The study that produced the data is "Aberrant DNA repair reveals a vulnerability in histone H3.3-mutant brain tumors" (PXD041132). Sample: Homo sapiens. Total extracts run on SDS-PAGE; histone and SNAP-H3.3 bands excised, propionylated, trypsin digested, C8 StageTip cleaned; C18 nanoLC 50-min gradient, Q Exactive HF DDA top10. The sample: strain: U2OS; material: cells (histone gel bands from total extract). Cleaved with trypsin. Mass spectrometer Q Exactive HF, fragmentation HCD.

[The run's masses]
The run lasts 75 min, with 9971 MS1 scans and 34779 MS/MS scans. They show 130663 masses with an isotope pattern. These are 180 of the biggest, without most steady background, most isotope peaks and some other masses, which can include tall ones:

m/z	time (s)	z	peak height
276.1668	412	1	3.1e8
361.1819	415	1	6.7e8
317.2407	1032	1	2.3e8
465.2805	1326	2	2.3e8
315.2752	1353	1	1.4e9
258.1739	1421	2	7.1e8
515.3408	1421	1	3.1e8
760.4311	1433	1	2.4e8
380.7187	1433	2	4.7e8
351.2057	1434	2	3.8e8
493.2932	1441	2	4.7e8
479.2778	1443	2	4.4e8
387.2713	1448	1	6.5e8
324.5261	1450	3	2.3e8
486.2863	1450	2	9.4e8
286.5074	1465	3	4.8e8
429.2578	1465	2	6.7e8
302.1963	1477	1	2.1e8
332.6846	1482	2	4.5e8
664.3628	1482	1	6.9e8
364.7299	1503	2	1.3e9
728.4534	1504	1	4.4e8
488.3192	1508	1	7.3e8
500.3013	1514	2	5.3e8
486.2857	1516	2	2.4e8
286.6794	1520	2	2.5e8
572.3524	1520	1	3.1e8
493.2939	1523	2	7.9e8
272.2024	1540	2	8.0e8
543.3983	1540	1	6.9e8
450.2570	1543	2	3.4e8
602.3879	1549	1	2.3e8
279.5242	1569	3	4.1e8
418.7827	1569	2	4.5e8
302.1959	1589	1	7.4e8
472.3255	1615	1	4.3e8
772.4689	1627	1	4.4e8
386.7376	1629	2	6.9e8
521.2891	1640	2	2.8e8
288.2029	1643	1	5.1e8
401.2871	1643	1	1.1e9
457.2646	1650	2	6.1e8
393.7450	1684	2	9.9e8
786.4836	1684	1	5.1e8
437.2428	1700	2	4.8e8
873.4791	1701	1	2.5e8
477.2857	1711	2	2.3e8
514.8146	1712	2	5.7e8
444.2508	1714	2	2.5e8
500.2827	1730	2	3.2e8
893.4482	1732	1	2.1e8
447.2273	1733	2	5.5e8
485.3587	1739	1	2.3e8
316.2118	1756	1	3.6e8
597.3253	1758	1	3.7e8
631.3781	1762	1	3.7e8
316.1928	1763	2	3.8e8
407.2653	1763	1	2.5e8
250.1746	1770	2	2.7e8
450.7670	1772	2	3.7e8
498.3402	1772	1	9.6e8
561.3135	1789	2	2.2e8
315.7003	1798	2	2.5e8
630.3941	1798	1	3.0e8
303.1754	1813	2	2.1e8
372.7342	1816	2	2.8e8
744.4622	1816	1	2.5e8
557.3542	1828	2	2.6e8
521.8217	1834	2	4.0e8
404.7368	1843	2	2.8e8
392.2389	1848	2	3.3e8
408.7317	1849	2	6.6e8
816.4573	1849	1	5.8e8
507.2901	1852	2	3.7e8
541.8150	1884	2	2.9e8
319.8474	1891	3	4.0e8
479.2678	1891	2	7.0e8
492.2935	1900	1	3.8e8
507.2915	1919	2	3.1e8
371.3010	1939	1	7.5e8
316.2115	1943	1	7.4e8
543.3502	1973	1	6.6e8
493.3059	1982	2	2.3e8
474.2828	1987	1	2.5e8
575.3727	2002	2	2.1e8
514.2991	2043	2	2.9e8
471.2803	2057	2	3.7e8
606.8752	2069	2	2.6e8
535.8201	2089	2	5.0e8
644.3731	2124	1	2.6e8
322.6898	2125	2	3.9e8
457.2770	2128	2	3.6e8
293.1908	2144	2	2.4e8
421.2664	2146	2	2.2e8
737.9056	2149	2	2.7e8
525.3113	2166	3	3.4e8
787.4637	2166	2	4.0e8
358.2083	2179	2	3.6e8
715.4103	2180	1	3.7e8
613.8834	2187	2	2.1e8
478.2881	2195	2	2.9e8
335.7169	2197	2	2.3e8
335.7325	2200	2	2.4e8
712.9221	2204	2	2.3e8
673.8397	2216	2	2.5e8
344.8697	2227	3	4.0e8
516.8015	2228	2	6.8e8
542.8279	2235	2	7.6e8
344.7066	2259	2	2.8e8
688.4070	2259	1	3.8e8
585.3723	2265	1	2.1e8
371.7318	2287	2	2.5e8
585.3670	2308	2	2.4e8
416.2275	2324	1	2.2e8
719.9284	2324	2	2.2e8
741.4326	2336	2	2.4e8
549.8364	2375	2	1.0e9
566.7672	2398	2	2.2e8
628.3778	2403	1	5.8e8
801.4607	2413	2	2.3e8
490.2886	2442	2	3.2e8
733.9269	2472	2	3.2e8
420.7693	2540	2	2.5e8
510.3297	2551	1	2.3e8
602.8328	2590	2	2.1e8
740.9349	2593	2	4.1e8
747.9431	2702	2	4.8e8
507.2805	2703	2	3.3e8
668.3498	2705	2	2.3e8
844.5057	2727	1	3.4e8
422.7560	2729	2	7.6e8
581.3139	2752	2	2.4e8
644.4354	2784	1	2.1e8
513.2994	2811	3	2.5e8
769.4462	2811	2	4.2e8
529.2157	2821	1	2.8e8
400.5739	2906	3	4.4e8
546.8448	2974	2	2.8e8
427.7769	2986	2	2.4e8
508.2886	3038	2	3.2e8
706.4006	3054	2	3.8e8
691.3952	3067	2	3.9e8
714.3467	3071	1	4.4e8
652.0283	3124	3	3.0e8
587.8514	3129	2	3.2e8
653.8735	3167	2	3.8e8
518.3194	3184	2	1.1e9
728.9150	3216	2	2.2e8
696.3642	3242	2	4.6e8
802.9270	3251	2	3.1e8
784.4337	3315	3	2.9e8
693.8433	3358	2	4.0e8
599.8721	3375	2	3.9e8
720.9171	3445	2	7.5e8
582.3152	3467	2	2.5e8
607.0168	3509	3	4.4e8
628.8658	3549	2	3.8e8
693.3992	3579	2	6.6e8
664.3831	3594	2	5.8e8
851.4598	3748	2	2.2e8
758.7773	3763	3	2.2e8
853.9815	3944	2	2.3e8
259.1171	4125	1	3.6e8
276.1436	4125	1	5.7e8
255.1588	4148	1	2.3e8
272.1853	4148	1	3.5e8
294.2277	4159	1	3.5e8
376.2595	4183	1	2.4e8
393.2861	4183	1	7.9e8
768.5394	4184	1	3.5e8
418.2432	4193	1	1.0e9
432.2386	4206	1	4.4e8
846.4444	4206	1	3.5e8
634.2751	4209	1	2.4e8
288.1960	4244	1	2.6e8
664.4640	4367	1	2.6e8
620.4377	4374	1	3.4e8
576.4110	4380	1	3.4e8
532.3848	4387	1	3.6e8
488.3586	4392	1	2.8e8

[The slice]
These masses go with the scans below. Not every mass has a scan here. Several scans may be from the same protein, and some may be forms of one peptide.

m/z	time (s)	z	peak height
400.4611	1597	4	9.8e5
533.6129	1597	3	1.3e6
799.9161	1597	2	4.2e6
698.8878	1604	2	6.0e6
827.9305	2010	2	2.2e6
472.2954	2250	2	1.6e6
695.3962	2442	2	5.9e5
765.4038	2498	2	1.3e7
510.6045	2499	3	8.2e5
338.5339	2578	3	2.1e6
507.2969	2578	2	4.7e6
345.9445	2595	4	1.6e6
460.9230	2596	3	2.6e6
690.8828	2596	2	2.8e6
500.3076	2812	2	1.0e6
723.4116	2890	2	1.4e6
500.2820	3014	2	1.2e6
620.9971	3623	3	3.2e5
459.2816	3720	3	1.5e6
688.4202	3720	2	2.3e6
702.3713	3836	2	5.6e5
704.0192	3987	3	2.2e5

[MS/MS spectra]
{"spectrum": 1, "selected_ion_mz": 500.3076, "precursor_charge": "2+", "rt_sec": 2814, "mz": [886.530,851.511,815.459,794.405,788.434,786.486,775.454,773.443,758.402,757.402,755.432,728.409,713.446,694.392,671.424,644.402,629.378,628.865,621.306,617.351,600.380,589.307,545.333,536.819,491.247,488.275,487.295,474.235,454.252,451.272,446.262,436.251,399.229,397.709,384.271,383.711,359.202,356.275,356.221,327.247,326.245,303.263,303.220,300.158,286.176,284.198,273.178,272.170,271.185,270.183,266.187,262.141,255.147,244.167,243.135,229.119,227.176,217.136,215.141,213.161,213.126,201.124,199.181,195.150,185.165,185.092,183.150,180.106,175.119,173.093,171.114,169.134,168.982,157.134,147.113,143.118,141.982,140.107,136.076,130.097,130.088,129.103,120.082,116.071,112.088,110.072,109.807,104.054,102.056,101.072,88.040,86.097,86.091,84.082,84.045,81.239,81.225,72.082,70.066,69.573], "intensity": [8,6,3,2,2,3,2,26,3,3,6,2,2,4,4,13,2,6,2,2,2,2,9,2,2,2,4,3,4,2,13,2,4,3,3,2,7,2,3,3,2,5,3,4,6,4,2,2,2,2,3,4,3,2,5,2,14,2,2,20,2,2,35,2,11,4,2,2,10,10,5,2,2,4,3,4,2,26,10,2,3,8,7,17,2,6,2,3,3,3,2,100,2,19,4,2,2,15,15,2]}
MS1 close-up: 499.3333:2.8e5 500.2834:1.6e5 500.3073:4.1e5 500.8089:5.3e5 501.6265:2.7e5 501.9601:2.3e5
Proposed sequence: ILEVVK(+56.03)DK, probability 90%
Source protein: Cytochrome c oxidase subunit 5A, mitochondrial (COX5A, P20674)
Explained peaks:
| m/z | ion |
|---|---|
| 86.097 | imm. L/I |
| 199.181 | a2 |
| 773.443 | y6 |
| 84.082 | imm. K-17 |
| 72.082 | imm. V |
| 227.176 | b2 |
| 644.402 | y5 |
| 446.262 | y3 |
| 545.333 | y4 |
| 129.103 | y1-18 |
| 886.530 | y7 |
| 755.432 | y6-18 |
| 243.135 | int LE |
| 284.198 | int VK(+56.03) |
| 84.045 | imm. E-18 |
| 262.141 | y2 |
| 300.158 | int K(+56.03)D |
| 102.056 | imm. E |
| 130.088 | y1-17 |
| 147.113 | y1 |
| 356.221 | b3 |
| 229.119 | int EV |
| 201.124 | int EV-28 |
| 215.141 | int LE-28 |
| 88.040 | imm. D |

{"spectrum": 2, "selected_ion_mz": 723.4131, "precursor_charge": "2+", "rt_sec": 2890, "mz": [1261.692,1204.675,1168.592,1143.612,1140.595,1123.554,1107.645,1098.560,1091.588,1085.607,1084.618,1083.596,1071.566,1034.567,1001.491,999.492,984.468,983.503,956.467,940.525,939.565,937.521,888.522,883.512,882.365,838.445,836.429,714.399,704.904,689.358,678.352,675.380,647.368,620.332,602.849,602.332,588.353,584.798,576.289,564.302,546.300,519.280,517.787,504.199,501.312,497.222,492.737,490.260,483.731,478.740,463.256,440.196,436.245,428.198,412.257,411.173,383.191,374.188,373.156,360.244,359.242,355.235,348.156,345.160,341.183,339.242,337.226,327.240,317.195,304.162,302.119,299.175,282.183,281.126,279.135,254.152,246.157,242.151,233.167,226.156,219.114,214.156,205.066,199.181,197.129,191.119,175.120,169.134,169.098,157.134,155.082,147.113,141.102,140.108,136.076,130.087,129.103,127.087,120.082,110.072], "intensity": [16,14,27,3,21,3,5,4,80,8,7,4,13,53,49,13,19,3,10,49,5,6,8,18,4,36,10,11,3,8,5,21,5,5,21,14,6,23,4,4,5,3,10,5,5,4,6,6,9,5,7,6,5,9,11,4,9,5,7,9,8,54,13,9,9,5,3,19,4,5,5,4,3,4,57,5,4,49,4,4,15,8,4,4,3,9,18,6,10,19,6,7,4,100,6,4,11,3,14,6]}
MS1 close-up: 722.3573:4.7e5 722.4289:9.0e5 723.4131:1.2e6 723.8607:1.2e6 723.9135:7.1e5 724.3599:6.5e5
Proposed sequence: K(+56.03)GIGPVYSSK(+56.03)AAR, probability 90%
Source protein: Adenylosuccinate synthetase isozyme 2 (ADSS2, P30520)
Explained peaks:
| m/z | ion |
|---|---|
| 1091.588 | y10 |
| 355.235 | b3 |
| 1034.567 | y9 |
| 242.151 | b2 |
| 838.445 | y7 |
| 675.380 | y6 |
| 157.134 | a1 |
| 327.240 | a3 |
| 175.120 | y1 |
| 1261.692 | y12 |
| 1204.675 | y11 |
| 412.257 | b4 |
| 517.787 | y9^2+ |
| 214.156 | a2 |
| 588.353 | y5 |
| 136.076 | imm. Y |
| 937.521 | y8 |
| 254.152 | int GPV |
| 546.300 | y10^2+ |
| 501.312 | y4 |
| 317.195 | y3 |
| 246.157 | y2 |
| 337.226 | b3-18 |

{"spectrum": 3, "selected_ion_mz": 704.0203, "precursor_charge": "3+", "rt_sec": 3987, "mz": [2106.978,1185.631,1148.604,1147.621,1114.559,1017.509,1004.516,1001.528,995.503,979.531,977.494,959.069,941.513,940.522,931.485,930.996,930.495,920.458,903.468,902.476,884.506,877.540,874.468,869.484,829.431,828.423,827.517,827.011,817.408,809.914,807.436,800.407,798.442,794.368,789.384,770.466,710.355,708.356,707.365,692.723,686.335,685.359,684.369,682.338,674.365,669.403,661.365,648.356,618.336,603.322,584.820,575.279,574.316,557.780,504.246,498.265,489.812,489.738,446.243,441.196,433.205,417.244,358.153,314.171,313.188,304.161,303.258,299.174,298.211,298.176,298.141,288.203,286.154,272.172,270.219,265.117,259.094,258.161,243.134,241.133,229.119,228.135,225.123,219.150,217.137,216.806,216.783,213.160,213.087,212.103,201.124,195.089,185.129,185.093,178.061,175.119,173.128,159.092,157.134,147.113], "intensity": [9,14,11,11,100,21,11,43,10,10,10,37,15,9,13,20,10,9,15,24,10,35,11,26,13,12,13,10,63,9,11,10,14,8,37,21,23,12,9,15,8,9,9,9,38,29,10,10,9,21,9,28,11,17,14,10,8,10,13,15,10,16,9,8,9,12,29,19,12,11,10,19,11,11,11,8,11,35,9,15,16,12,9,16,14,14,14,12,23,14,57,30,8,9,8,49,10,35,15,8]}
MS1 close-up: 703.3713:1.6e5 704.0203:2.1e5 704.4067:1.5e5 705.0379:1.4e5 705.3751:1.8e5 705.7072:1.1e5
Proposed sequence: WVTYFNK(+56.03)PDIDAWELR with an M+1 precursor, probability 90%
Source protein: Cytochrome c oxidase subunit 5A, mitochondrial (COX5A, P20674)
Explained peaks:
| m/z | ion |
|---|---|
| 1114.559 | y9 |
| 175.119 | y1 |
| 674.365 | y5 |
| 789.384 | y6 |
| 159.092 | imm. W |
| 258.161 | a2 |
| 902.476 | y7 |
| 603.322 | y4 |
| 1017.509 | y8 |
| 288.203 | y2 |
| 557.780 | y9^2+ |
| 417.244 | y3 |
| 441.196 | int PDID |
| 446.243 | int FNK(+56.03) |
| 286.154 | b2 |
| 489.738 | b7-17^2+ |
| 977.494 | b7-18 |
| 995.503 | b7 |

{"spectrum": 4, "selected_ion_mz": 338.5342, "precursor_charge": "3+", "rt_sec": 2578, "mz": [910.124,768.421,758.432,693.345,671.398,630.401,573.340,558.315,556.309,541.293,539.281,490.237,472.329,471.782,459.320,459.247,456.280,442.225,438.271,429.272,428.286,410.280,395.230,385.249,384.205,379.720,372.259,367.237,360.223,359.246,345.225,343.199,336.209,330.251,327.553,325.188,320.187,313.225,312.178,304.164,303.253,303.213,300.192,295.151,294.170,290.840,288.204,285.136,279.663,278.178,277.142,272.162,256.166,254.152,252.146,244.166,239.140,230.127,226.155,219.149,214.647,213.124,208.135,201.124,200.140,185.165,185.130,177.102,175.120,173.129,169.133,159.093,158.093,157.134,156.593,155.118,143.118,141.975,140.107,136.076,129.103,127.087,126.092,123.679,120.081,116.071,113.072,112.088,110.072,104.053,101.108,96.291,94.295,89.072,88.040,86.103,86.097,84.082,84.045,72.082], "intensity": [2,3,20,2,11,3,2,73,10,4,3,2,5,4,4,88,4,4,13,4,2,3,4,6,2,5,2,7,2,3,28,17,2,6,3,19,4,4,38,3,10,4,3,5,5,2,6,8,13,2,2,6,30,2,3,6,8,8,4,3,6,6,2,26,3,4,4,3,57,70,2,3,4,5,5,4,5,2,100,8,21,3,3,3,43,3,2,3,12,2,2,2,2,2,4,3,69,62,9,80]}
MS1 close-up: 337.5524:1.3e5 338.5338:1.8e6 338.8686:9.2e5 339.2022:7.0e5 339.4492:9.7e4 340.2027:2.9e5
Proposed sequence: AK(+56.03)SIVFHR, probability 90%
Source protein: GTP-binding nuclear protein Ran (RAN, P62826)
Explained peaks:
| m/z | ion |
|---|---|
| 459.247 | y3 |
| 72.082 | imm. V |
| 558.315 | y4 |
| 173.129 | int SI-28 |
| 86.097 | imm. L/I |
| 175.120 | y1 |
| 120.081 | imm. F |
| 312.178 | y2 |
| 256.166 | b2 |
| 201.124 | int SI |
| 758.432 | y6 |
| 325.188 | b3-18 |
| 343.199 | b3 |
| 279.663 | y4^2+ |
| 438.271 | b4-18 |
| 110.072 | imm. H |
| 671.398 | y5 |
| 239.140 | b2-17 |
| 285.136 | int FH |
| 230.127 | y3^2+ |
| 244.166 | int K(+56.03)S-28 |
| 272.162 | int K(+56.03)S |
| 295.151 | y2-17 |
| 379.720 | y6^2+ |
| 156.593 | y2^2+ |
| 294.170 | y2-18 |
| 456.280 | b4 |
| 442.225 | y3-17 |
| 471.782 | y7^2+ |
| 158.093 | y1-17 |
| 541.293 | y4-17 |
| 300.192 | int SIV |
| 112.088 | imm. R-17 |
| 428.286 | a4 |
| 384.205 | int VFH |
| 254.152 | int K(+56.03)S-18 |
| 278.178 | b5^2+ |

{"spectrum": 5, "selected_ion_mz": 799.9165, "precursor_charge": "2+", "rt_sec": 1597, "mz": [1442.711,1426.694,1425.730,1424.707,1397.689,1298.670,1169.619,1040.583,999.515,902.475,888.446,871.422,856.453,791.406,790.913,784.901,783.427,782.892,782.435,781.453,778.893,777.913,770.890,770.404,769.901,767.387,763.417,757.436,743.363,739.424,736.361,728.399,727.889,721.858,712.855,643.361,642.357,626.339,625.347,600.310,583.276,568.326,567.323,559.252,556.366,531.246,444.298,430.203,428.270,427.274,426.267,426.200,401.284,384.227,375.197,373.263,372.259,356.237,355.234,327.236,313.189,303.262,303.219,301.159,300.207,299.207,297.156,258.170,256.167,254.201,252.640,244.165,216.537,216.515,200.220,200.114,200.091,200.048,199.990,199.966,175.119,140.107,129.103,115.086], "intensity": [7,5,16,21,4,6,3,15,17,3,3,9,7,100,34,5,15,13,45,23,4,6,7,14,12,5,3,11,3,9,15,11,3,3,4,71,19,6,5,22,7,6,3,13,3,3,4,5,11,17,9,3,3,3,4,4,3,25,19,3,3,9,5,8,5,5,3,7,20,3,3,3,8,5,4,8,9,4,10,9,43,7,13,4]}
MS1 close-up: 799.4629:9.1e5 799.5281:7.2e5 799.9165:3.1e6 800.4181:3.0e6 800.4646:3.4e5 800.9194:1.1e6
Proposed sequence: GSREEK(+56.03)QKPQAER, probability 90%
Source protein: Elongation factor 1-gamma (EEF1G, P26641)
Explained peaks:
| m/z | ion |
|---|---|
| 791.406 | precursor-17^2+ |
| 175.119 | y1 |
| 790.913 | precursor-18^2+ |
| 600.310 | y5 |
| 1424.707 | b12 |
| 999.515 | b8 |
| 1040.583 | y8 |
| 559.252 | b5 |
| 728.399 | y6 |
| 871.422 | b7 |
| 301.159 | b3 |
| 856.453 | y7 |
| 583.276 | y5-17 |
| 1298.670 | y10 |
| 430.203 | b4 |
| 712.855 | b12^2+ |
| 375.197 | y3 |
| 1169.619 | y9 |
| 743.363 | b6 |
| 727.889 | y11^2+ |
| 297.156 | int PQA |
| 531.246 | a5 |

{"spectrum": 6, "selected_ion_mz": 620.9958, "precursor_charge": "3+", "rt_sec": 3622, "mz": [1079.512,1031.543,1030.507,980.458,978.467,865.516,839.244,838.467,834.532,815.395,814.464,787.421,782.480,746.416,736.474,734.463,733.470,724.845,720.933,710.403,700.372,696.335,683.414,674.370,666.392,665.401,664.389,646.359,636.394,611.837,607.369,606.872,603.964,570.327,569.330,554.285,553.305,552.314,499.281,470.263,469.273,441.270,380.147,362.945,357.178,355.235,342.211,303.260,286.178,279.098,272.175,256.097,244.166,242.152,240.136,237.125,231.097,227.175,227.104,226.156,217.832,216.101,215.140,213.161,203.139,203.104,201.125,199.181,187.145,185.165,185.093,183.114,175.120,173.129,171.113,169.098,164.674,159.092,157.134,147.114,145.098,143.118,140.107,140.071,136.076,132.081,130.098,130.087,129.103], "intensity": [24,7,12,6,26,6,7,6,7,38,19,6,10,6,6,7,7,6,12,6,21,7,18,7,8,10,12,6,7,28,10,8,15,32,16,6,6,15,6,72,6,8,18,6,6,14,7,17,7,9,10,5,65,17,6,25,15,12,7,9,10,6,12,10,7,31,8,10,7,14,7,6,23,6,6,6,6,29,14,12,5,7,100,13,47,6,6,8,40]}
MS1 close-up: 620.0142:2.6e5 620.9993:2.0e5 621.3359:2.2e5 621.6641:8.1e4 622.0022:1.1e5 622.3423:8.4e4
Proposed sequence: K(+56.03)GINTLVTYDMVPEPK, probability 85% / (+56.03)-KGINTLVTYDMVPEPK, probability 5%
The doubt is over which residue is modified.
Source protein: Cytochrome c oxidase subunit 5A, mitochondrial (COX5A, P20674)
Explained peaks for the leading candidate:
| m/z | ion |
|---|---|
| 470.263 | y4 |
| 244.166 | y2 |
| 136.076 | imm. Y |
| 129.103 | y1-18 |
| 815.395 | y7 |
| 570.327 | b5 |
| 978.467 | y8 |
| 1079.512 | y9 |
| 700.372 | y6 |
| 380.147 | int TYD |
| 683.414 | b6 |
| 242.152 | b2 |
| 569.330 | y5 |
| 552.314 | b5-18 |
| 157.134 | a1 |
| 355.235 | b3 |
| 147.114 | y1 |
| 665.401 | b6-18 |
| 782.480 | b7 |
| 226.156 | y2-18 |
| 130.087 | y1-17 |
| 666.392 | b6-17 |
| 342.211 | b6^2+ |
| 865.516 | b8-18 |
| 469.273 | b4 |
| 553.305 | b5-17 |

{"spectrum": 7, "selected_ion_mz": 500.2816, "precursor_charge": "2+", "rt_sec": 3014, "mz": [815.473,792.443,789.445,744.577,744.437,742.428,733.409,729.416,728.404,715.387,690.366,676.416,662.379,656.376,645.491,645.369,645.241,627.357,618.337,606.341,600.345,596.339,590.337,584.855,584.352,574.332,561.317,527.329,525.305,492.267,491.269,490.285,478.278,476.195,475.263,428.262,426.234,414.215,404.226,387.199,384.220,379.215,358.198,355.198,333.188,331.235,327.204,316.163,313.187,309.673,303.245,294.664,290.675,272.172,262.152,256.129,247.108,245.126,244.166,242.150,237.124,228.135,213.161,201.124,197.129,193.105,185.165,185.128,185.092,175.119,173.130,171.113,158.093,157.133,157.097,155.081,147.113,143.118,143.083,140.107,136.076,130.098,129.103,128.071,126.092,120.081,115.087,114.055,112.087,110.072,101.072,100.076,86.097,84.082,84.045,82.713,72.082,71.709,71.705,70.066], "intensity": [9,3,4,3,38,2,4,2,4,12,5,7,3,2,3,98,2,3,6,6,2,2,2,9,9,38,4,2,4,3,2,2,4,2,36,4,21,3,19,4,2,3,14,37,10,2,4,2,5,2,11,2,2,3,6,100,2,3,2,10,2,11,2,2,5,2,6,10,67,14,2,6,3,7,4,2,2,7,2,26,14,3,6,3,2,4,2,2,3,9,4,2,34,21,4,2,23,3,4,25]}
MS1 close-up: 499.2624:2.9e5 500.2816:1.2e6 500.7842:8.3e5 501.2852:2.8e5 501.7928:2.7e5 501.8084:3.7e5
Proposed sequence: (+42.01)-AAAVAVAAASR, probability 99%
Source protein: Interferon regulatory factor 2-binding protein 2 (IRF2BP2, Q7Z5L9)
Explained peaks:
| m/z | ion |
|---|---|
| 256.129 | b3 |
| 645.369 | y7 |
| 185.092 | b2 |
| 574.332 | y6 |
| 744.437 | y8 |
| 355.198 | b4 |
| 475.263 | y5 |
| 72.082 | imm. V |
| 426.234 | b5 |
| 404.226 | y4 |
| 175.119 | y1 |
| 228.135 | a3 |
| 333.188 | y3 |
| 242.150 | int AAV |
| 815.473 | y9 |
| 143.118 | int AV-28 |
| 262.152 | y2 |
| 171.113 | int AV |
| 313.187 | int AAVA |
| 327.204 | a4 |
| 525.305 | b6 |
| 157.097 | a2 |
| 387.199 | y4-17 |
| 158.093 | y1-17 |
| 627.357 | y7-18 |
| 112.087 | imm. R-17 |
| 245.126 | y2-17 |
| 316.163 | y3-17 |
| 596.339 | b7 |
| 114.055 | b1 |
| 115.087 | int AA-28 |
| 143.083 | int AA |

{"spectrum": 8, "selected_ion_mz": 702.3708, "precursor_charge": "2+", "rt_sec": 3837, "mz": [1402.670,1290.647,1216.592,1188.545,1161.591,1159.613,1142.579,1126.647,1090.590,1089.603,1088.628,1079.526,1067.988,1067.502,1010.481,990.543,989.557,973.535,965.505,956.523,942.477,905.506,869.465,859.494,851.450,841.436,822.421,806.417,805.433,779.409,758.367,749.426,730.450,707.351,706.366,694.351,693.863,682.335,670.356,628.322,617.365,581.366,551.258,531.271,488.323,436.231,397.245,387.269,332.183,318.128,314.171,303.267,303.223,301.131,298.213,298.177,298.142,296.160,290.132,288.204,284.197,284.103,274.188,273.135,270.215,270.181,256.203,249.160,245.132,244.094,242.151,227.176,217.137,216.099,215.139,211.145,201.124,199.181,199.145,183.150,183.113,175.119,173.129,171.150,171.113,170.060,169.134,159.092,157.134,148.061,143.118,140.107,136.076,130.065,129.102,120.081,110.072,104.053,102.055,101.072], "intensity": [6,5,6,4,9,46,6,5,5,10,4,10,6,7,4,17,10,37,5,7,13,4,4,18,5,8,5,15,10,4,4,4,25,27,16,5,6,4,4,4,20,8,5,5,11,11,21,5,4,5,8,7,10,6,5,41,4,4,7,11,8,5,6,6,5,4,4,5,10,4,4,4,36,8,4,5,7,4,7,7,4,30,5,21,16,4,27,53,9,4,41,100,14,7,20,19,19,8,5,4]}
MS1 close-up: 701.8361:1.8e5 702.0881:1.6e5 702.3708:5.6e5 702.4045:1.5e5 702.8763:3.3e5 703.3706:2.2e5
Proposed sequence: IMWNELETLVR, probability 99%
Source protein: Integrator complex subunit 13 (INTS13, Q9NVM9)
Explained peaks:
| m/z | ion |
|---|---|
| 159.092 | imm. W |
| 1159.613 | y9 |
| 973.535 | y8 |
| 217.137 | a2 |
| 175.119 | y1 |
| 730.450 | y6 |
| 617.365 | y5 |
| 859.494 | y7 |
| 488.323 | y4 |
| 245.132 | b2 |
| 104.053 | imm. M |
| 956.523 | y8-17 |
| 693.863 | precursor-17^2+ |
| 1142.579 | y9-17 |
| 274.188 | y2 |
| 387.269 | y3 |
| 102.055 | imm. E |
| 1290.647 | y10 |

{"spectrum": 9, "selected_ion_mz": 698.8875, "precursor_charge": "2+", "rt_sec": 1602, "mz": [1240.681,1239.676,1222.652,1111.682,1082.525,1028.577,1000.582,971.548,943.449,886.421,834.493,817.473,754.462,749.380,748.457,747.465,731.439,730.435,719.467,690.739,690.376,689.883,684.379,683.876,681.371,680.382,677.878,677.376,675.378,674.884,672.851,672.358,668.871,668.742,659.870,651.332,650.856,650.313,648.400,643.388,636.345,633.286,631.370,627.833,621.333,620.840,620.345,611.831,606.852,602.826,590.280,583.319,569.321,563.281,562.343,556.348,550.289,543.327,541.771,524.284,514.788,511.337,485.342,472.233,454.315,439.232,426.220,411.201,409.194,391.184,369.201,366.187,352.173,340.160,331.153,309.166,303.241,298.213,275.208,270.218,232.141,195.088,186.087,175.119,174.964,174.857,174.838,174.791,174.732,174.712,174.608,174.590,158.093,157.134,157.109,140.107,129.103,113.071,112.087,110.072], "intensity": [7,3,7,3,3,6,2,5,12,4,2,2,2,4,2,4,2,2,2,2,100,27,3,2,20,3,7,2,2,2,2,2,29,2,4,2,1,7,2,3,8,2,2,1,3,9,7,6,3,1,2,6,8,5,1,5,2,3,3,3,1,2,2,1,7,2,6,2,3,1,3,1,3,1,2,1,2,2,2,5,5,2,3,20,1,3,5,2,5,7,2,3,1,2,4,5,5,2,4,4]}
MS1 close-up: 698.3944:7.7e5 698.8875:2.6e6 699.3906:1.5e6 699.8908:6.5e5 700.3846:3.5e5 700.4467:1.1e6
Proposed sequence: K(+56.03)LRGHVSHGHGR, probability 65% / (+56.03)-KLRGHVSHGHGR, probability 15% / something else, probability 20%
The doubt is over which residue is modified.
Source protein: Large ribosomal subunit protein uL15 (RPL27A, P46776), if the peptide is right
Explained peaks for the leading candidate:
| m/z | ion |
|---|---|
| 690.376 | precursor-17^2+ |
| 689.883 | precursor-18^2+ |
| 175.119 | y1 |
| 943.449 | y9 |
| 650.313 | y6 |
| 1222.652 | b11 |
| 454.315 | b3 |
| 611.831 | b11^2+ |
| 1028.577 | b9 |
| 583.319 | b10^2+ |
| 426.220 | y4 |
| 270.218 | a2 |
| 971.548 | b8 |
| 232.141 | y2 |
| 563.281 | y5 |
| 157.109 | y1-18 |
| 112.087 | imm. R-17 |
| 749.380 | y7 |
| 747.465 | b6 |
| 110.072 | imm. H |
| 352.173 | y3-17 |
| 541.771 | y10-17^2+ |
| 369.201 | y3 |
| 409.194 | y4-17 |
| 1082.525 | y10-17 |
| 834.493 | b7 |
| 719.467 | a6 |
| 550.289 | y10^2+ |
| 730.435 | b6-17 |
| 195.088 | int GH |
| 631.370 | b5-17 |
| 157.134 | a1 |
| 511.337 | b4 |
| 298.213 | b2 |
| 817.473 | b7-17 |
| 633.286 | y6-17 |
| 648.400 | b5 |
| 1000.582 | a9 |
| 602.826 | b11-18^2+ |
| 472.233 | y9^2+ |
| 158.093 | y1-17 |
| 514.788 | b9^2+ |
| 366.187 | y7-18^2+ |

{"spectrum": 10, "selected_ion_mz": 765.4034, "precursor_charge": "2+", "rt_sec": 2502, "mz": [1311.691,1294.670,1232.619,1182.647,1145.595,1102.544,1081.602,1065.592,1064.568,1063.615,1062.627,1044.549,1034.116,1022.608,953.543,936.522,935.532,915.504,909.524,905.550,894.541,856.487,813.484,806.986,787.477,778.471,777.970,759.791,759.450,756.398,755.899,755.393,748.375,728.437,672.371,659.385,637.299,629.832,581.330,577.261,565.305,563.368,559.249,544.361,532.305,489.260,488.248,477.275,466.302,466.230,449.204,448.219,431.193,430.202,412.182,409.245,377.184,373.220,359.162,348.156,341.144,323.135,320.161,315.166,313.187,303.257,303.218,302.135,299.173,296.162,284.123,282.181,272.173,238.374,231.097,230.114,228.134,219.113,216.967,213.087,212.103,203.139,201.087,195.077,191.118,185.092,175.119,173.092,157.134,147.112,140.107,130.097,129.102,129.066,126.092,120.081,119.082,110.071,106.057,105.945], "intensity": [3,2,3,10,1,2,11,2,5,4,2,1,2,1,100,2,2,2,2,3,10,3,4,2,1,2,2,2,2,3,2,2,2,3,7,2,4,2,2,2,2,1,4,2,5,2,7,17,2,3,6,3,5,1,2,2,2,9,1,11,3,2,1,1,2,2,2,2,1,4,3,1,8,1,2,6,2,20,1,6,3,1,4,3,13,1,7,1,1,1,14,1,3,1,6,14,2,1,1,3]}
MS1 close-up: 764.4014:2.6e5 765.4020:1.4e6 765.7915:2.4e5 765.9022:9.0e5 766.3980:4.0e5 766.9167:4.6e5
Proposed sequence: FAETQPK(+56.03)K(+56.03)DTPR, probability 90%
Source protein: Elongation factor 1-gamma (EEF1G, P26641)
Explained peaks:
| m/z | ion |
|---|---|
| 953.543 | y7 |
| 219.113 | b2 |
| 477.275 | y7^2+ |
| 120.081 | imm. F |
| 191.118 | a2 |
| 1081.602 | y8 |
| 348.156 | b3 |
| 1182.647 | y9 |
| 373.220 | y3 |
| 272.173 | y2 |
| 175.119 | y1 |
| 672.371 | y5 |
| 488.248 | y4 |
| 449.204 | b4 |
| 230.114 | int TQ |
| 213.087 | int ET-18 |
| 431.193 | b4-18 |
| 1064.568 | y8-17 |
| 201.087 | int AE |
| 559.249 | b5-18 |
| 756.398 | precursor-18^2+ |
| 1311.691 | y10 |
| 856.487 | y6 |
| 212.103 | int TQ-18 |
| 284.123 | int AET-18 |
| 581.330 | int PK(+56.03)K(+56.03)D |
| 302.135 | int AET |
| 935.532 | y7-18 |
| 231.097 | int ET |
| 577.261 | b5 |
| 466.302 | int PK(+56.03)K(+56.03) |
| 936.522 | y7-17 |
| 1294.670 | y10-17 |
| 282.181 | int PK(+56.03) |
| 320.161 | a3 |
| 173.092 | int AE-28 |

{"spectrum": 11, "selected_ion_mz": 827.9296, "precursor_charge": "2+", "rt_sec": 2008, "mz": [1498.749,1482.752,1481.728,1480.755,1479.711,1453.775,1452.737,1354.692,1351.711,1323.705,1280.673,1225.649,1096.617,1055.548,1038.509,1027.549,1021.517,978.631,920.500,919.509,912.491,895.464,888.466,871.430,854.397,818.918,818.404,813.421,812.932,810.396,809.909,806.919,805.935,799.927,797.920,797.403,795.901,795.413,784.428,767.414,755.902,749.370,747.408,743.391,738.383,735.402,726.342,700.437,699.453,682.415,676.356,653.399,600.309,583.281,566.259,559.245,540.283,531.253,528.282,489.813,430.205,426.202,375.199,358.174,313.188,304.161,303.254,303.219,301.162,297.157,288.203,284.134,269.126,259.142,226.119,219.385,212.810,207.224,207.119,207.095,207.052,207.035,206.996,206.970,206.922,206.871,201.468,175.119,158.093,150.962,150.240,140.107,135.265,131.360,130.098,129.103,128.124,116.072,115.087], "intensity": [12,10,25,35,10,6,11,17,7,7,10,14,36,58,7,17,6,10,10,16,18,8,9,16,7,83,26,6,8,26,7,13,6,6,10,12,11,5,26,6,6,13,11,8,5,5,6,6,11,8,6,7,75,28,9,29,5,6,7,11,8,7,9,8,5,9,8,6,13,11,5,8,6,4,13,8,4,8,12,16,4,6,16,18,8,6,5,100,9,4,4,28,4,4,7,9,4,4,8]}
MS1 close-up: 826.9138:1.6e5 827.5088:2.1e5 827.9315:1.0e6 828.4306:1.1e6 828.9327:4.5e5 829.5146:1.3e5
Against scan 5, the neutral mass is about 56.03 Da heavier. Recurring here: that scan's b3, b4, b5, b7, y1, y3 and y5. Moved by the same mass: scan 5's b8 to 1055.548, b12 to 1480.755, y6 to 784.428, y7 to 912.491, y8 to 1096.617.
Proposed sequence: GSREEK(+56.03)QK(+56.03)PQAER, probability 90%
Source protein: Elongation factor 1-gamma (EEF1G, P26641)
Explained peaks:
| m/z | ion |
|---|---|
| 175.119 | y1 |
| 818.918 | precursor-18^2+ |
| 600.309 | y5 |
| 1055.548 | b8 |
| 1096.617 | y8 |
| 1480.755 | b12 |
| 559.245 | b5 |
| 583.281 | y5-17 |
| 784.428 | y6 |
| 912.491 | y7 |
| 1354.692 | y10 |
| 1027.549 | a8 |
| 871.430 | b7 |
| 1225.649 | y9 |
| 301.162 | b3 |
| 226.119 | int PQ |
| 297.157 | int PQA |
| 1452.737 | a12 |
| 1280.673 | b10 |
| 158.093 | y1-17 |
| 375.199 | y3 |
| 304.161 | y2 |
| 284.134 | b3-17 |
| 358.174 | y3-17 |
| 430.205 | b4 |
| 895.464 | y7-17 |
| 528.282 | b8^2+ |
| 426.202 | int PQAE |
| 1038.509 | b8-17 |
| 1351.711 | b11 |
| 854.397 | b7-17 |
| 1323.705 | a11 |
| 755.902 | y11^2+ |
| 767.414 | y6-17 |
| 676.356 | b11^2+ |
| 726.342 | b6-17 |
| 531.253 | a5 |
| 313.188 | int K(+56.03)Q |

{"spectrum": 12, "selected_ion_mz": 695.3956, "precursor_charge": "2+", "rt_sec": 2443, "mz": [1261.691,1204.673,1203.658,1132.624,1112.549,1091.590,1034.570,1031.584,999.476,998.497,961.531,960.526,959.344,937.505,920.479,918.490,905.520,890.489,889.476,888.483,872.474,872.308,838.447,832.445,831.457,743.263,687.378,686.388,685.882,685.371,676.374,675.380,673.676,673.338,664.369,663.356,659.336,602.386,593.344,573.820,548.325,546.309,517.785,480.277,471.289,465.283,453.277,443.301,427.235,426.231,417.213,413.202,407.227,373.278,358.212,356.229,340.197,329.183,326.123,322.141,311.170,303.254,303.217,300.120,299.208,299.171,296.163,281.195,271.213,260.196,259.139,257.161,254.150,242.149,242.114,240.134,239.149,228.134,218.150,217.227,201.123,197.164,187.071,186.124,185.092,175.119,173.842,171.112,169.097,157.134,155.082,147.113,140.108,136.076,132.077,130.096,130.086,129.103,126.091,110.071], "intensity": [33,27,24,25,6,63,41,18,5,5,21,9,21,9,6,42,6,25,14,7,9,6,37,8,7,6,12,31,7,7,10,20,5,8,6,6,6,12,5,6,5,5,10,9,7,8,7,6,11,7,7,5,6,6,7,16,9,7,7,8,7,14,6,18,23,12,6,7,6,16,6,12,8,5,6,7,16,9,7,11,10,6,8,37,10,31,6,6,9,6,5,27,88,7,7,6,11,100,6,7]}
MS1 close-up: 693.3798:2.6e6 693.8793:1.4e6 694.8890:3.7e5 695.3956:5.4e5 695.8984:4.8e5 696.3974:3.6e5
Against scan 2, the neutral mass is about 56.04 Da lighter. Shared peaks include scan 2's y6, y7, y8, y9, y9^2+, y10, y11 and y12. Shifted by that mass: that scan's b3 to 299.208, b4 to 356.229.
Proposed sequence: KGIGPVYSSK(+56.03)AAR, probability 85% / something else, probability 15%
Source protein: Adenylosuccinate synthetase isozyme 2 (ADSS2, P30520)
Explained peaks:
| m/z | ion |
|---|---|
| 1091.590 | y10 |
| 1034.570 | y9 |
| 838.447 | y7 |
| 186.124 | b2 |
| 1261.691 | y12 |
| 686.388 | precursor-18^2+ |
| 175.119 | y1 |
| 1204.673 | y11 |
| 299.208 | b3 |
| 675.380 | y6 |
| 356.229 | b4 |
| 889.476 | b9 |
| 517.785 | y9^2+ |
| 169.097 | b2-17 |
| 228.134 | int GIG |
| 937.505 | y8 |
| 254.150 | int GPV |
| 136.076 | imm. Y |
| 281.195 | b3-18 |
| 417.213 | int GPVY |
| 453.277 | b5 |
| 358.212 | b7^2+ |
| 271.213 | a3 |
| 920.479 | y8-17 |
Likely interfering peptide: GKATISNDGATILK (2+, m/z 694.89): y1 147.113, b3 257.161, y2 260.196, y6 602.386, y8 831.457, y9 918.490, y11 1132.624, y12 1203.658

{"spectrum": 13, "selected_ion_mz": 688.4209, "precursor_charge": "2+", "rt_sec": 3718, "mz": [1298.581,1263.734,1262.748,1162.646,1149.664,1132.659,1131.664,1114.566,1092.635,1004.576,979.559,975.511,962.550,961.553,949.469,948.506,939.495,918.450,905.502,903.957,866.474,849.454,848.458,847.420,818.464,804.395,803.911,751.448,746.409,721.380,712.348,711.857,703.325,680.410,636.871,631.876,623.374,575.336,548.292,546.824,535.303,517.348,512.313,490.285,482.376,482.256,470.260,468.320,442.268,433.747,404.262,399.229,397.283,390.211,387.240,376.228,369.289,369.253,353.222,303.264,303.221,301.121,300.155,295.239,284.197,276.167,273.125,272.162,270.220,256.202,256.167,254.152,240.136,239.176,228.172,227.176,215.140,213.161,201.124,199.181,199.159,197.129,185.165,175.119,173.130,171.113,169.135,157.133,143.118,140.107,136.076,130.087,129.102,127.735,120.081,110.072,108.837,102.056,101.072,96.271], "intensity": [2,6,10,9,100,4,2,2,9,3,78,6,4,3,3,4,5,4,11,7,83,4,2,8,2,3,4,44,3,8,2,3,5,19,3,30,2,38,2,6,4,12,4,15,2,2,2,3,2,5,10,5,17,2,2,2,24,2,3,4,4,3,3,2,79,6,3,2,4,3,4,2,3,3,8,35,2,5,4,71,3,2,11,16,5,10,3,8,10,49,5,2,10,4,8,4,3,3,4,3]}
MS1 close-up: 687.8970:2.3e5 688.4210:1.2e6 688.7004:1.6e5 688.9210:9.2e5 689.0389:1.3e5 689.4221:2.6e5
Proposed sequence: ILGLLDAYLKTR, probability 99%
Source protein: Elongation factor 1-gamma (EEF1G, P26641)
Explained peaks:
| m/z | ion |
|---|---|
| 1149.664 | y10 |
| 866.474 | y7 |
| 284.197 | b3 |
| 979.559 | y8 |
| 199.181 | a2 |
| 751.448 | y6 |
| 575.336 | y10^2+ |
| 227.176 | b2 |
| 631.876 | y11^2+ |
| 369.289 | a4 |
| 680.410 | y5 |
| 397.283 | b4 |
| 175.119 | y1 |
| 490.285 | y8^2+ |
| 517.348 | y4 |
| 171.113 | int LG |
| 404.262 | y3 |
| 143.118 | int LG-28 |
| 1262.748 | y11 |
| 1092.635 | y9 |
| 276.167 | y2 |
| 546.824 | y9^2+ |
| 136.076 | imm. Y |
| 849.454 | y7-17 |
| 300.155 | int LDA |
| 256.202 | a3 |
| 961.553 | y8-18 |
| 848.458 | y7-18 |
| 376.228 | y6^2+ |

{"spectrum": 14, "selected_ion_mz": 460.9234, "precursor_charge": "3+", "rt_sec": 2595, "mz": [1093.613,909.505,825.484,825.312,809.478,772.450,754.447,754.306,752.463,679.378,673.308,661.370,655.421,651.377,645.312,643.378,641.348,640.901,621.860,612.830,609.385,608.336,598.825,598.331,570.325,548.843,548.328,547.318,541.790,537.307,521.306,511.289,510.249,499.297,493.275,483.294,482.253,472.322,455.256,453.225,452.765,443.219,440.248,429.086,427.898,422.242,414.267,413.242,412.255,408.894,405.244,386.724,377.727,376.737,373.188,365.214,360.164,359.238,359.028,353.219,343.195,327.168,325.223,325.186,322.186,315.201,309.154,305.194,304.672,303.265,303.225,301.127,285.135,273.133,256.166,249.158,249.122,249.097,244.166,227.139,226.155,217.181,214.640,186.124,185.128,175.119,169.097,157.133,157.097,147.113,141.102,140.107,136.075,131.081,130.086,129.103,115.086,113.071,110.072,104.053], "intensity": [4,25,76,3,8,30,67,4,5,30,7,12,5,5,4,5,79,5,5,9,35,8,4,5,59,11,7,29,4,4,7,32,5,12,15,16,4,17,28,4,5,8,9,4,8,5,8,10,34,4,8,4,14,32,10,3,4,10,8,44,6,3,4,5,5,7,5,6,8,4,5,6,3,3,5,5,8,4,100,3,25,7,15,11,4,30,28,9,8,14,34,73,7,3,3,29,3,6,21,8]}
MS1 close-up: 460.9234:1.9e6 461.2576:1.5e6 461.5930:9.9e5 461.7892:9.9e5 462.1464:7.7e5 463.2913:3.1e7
Proposed sequence: VGMK(+56.03)HYHLK(+56.03)R, probability 90%
Source protein: Large ribosomal subunit protein uL15 (RPL27A, P46776)
Explained peaks:
| m/z | ion |
|---|---|
| 641.348 | y9^2+ |
| 609.385 | y4 |
| 772.450 | y5 |
| 175.119 | y1 |
| 129.103 | a2 |
| 547.318 | y7^2+ |
| 455.256 | y6^2+ |
| 909.505 | y6 |
| 110.072 | imm. H |
| 472.322 | y3 |
| 359.238 | y2 |
| 373.188 | int GMK(+56.03) |
| 612.830 | y8^2+ |
| 104.053 | imm. M |
| 157.097 | b2 |
| 427.898 | y9^3+ |
| 136.075 | imm. Y |
| 305.194 | y4^2+ |
| 510.249 | int GMK(+56.03)H |
| 598.331 | int YHLK(+56.03) |
| 408.894 | y8^3+ |
| 453.225 | int MK(+56.03)H |
| 386.724 | y5^2+ |
| 1093.613 | y7 |
| 365.214 | y7^3+ |

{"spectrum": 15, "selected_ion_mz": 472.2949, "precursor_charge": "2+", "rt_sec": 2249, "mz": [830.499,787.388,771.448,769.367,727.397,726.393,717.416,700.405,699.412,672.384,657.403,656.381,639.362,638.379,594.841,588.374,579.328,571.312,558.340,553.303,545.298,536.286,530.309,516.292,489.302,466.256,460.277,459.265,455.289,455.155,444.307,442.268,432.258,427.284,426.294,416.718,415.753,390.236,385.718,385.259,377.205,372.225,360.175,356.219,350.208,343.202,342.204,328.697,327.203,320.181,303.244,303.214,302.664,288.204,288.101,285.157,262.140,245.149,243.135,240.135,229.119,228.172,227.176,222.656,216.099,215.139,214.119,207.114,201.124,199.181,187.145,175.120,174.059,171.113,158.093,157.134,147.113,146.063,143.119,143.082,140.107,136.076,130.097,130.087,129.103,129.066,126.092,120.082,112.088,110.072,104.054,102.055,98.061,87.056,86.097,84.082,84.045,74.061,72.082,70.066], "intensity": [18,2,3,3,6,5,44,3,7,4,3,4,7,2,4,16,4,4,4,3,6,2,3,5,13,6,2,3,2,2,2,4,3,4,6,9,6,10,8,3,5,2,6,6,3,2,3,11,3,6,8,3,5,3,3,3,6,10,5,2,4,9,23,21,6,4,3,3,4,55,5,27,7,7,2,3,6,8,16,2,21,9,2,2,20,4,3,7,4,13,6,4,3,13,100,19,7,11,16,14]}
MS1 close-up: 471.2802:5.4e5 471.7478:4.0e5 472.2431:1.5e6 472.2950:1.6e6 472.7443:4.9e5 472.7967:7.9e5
Against scan 1, this peptide measures about 56.03 Da lighter. Shared peaks include scan 1's b2, b3, y1 and y2. Shifted by that mass: that scan's y3 to 390.236, y4 to 489.302, y5 to 588.374, y6 to 717.416, y7 to 830.499.
Proposed sequence: ILEVVKDK, probability 99%
Source protein: Cytochrome c oxidase subunit 5A, mitochondrial (COX5A, P20674)
Explained peaks:
| m/z | ion |
|---|---|
| 86.097 | imm. L/I |
| 199.181 | a2 |
| 717.416 | y6 |
| 227.176 | b2 |
| 129.103 | y1-18 |
| 84.082 | imm. K-17 |
| 830.499 | y7 |
| 588.374 | y5 |
| 72.082 | imm. V |
| 489.302 | y4 |
| 390.236 | y3 |
| 228.172 | int VK |
| 699.412 | y6-18 |
| 84.045 | imm. E-18 |
| 262.140 | y2 |
| 415.753 | y7^2+ |
| 147.113 | y1 |
| 356.219 | b3 |
| 243.135 | int LE |
| 102.055 | imm. E |
| 201.124 | int EV-28 |
| 215.139 | int LE-28 |
| 229.119 | int EV |
| 442.268 | int VVKD |
| 342.204 | int LEV |
| 350.208 | y6-18^2+ |
| 372.225 | y3-18 |
| 455.289 | b4 |
| 130.087 | y1-17 |
Likely interfering peptide: AAAAVVAAAAR (2+, m/z 471.28): b2 143.082, y1 175.120, b3 214.119, b4 285.157, y5 459.265, y6 558.340, y7 657.403

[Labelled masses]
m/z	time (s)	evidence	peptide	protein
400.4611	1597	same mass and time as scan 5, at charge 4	GSREEK(+56.03)QKPQAER	EEF1G
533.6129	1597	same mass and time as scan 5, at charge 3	GSREEK(+56.03)QKPQAER	EEF1G
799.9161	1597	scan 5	GSREEK(+56.03)QKPQAER	EEF1G
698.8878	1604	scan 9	K(+56.03)LRGHVSHGHGR (uncertain)	RPL27A, if the peptide is right
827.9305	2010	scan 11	GSREEK(+56.03)QK(+56.03)PQAER	EEF1G
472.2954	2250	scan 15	ILEVVKDK	COX5A
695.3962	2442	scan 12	KGIGPVYSSK(+56.03)AAR	ADSS2
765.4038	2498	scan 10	FAETQPK(+56.03)K(+56.03)DTPR	EEF1G
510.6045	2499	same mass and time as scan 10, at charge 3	FAETQPK(+56.03)K(+56.03)DTPR	EEF1G
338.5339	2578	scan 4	AK(+56.03)SIVFHR	RAN
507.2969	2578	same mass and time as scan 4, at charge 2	AK(+56.03)SIVFHR	RAN
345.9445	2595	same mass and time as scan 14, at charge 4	VGMK(+56.03)HYHLK(+56.03)R	RPL27A
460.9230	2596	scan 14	VGMK(+56.03)HYHLK(+56.03)R	RPL27A
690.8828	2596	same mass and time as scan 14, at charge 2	VGMK(+56.03)HYHLK(+56.03)R	RPL27A
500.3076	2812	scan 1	ILEVVK(+56.03)DK	COX5A
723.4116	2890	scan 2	K(+56.03)GIGPVYSSK(+56.03)AAR	ADSS2
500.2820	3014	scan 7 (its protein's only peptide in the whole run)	(+42.01)-AAAVAVAAASR	IRF2BP2 (rests on one peptide)
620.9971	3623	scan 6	K(+56.03)GINTLVTYDMVPEPK (site uncertain)	COX5A
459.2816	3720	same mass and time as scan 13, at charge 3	ILGLLDAYLKTR	EEF1G
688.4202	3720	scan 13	ILGLLDAYLKTR	EEF1G
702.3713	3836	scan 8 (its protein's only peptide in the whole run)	IMWNELETLVR	INTS13 (rests on one peptide)
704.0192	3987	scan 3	WVTYFNK(+56.03)PDIDAWELR with an M+1 precursor	COX5A

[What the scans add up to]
- Scans 1, 3, 6 and 15: 3 peptides of Cytochrome c oxidase subunit 5A, mitochondrial (COX5A, P20674). These scans cover residues 56-87 and 108-115 of its 150 residues.
- Scans 5, 10, 11 and 13: 3 peptides of Elongation factor 1-gamma (EEF1G, P26641). These scans cover residues 138-149, 221-232 and 236-248 of its 437 residues.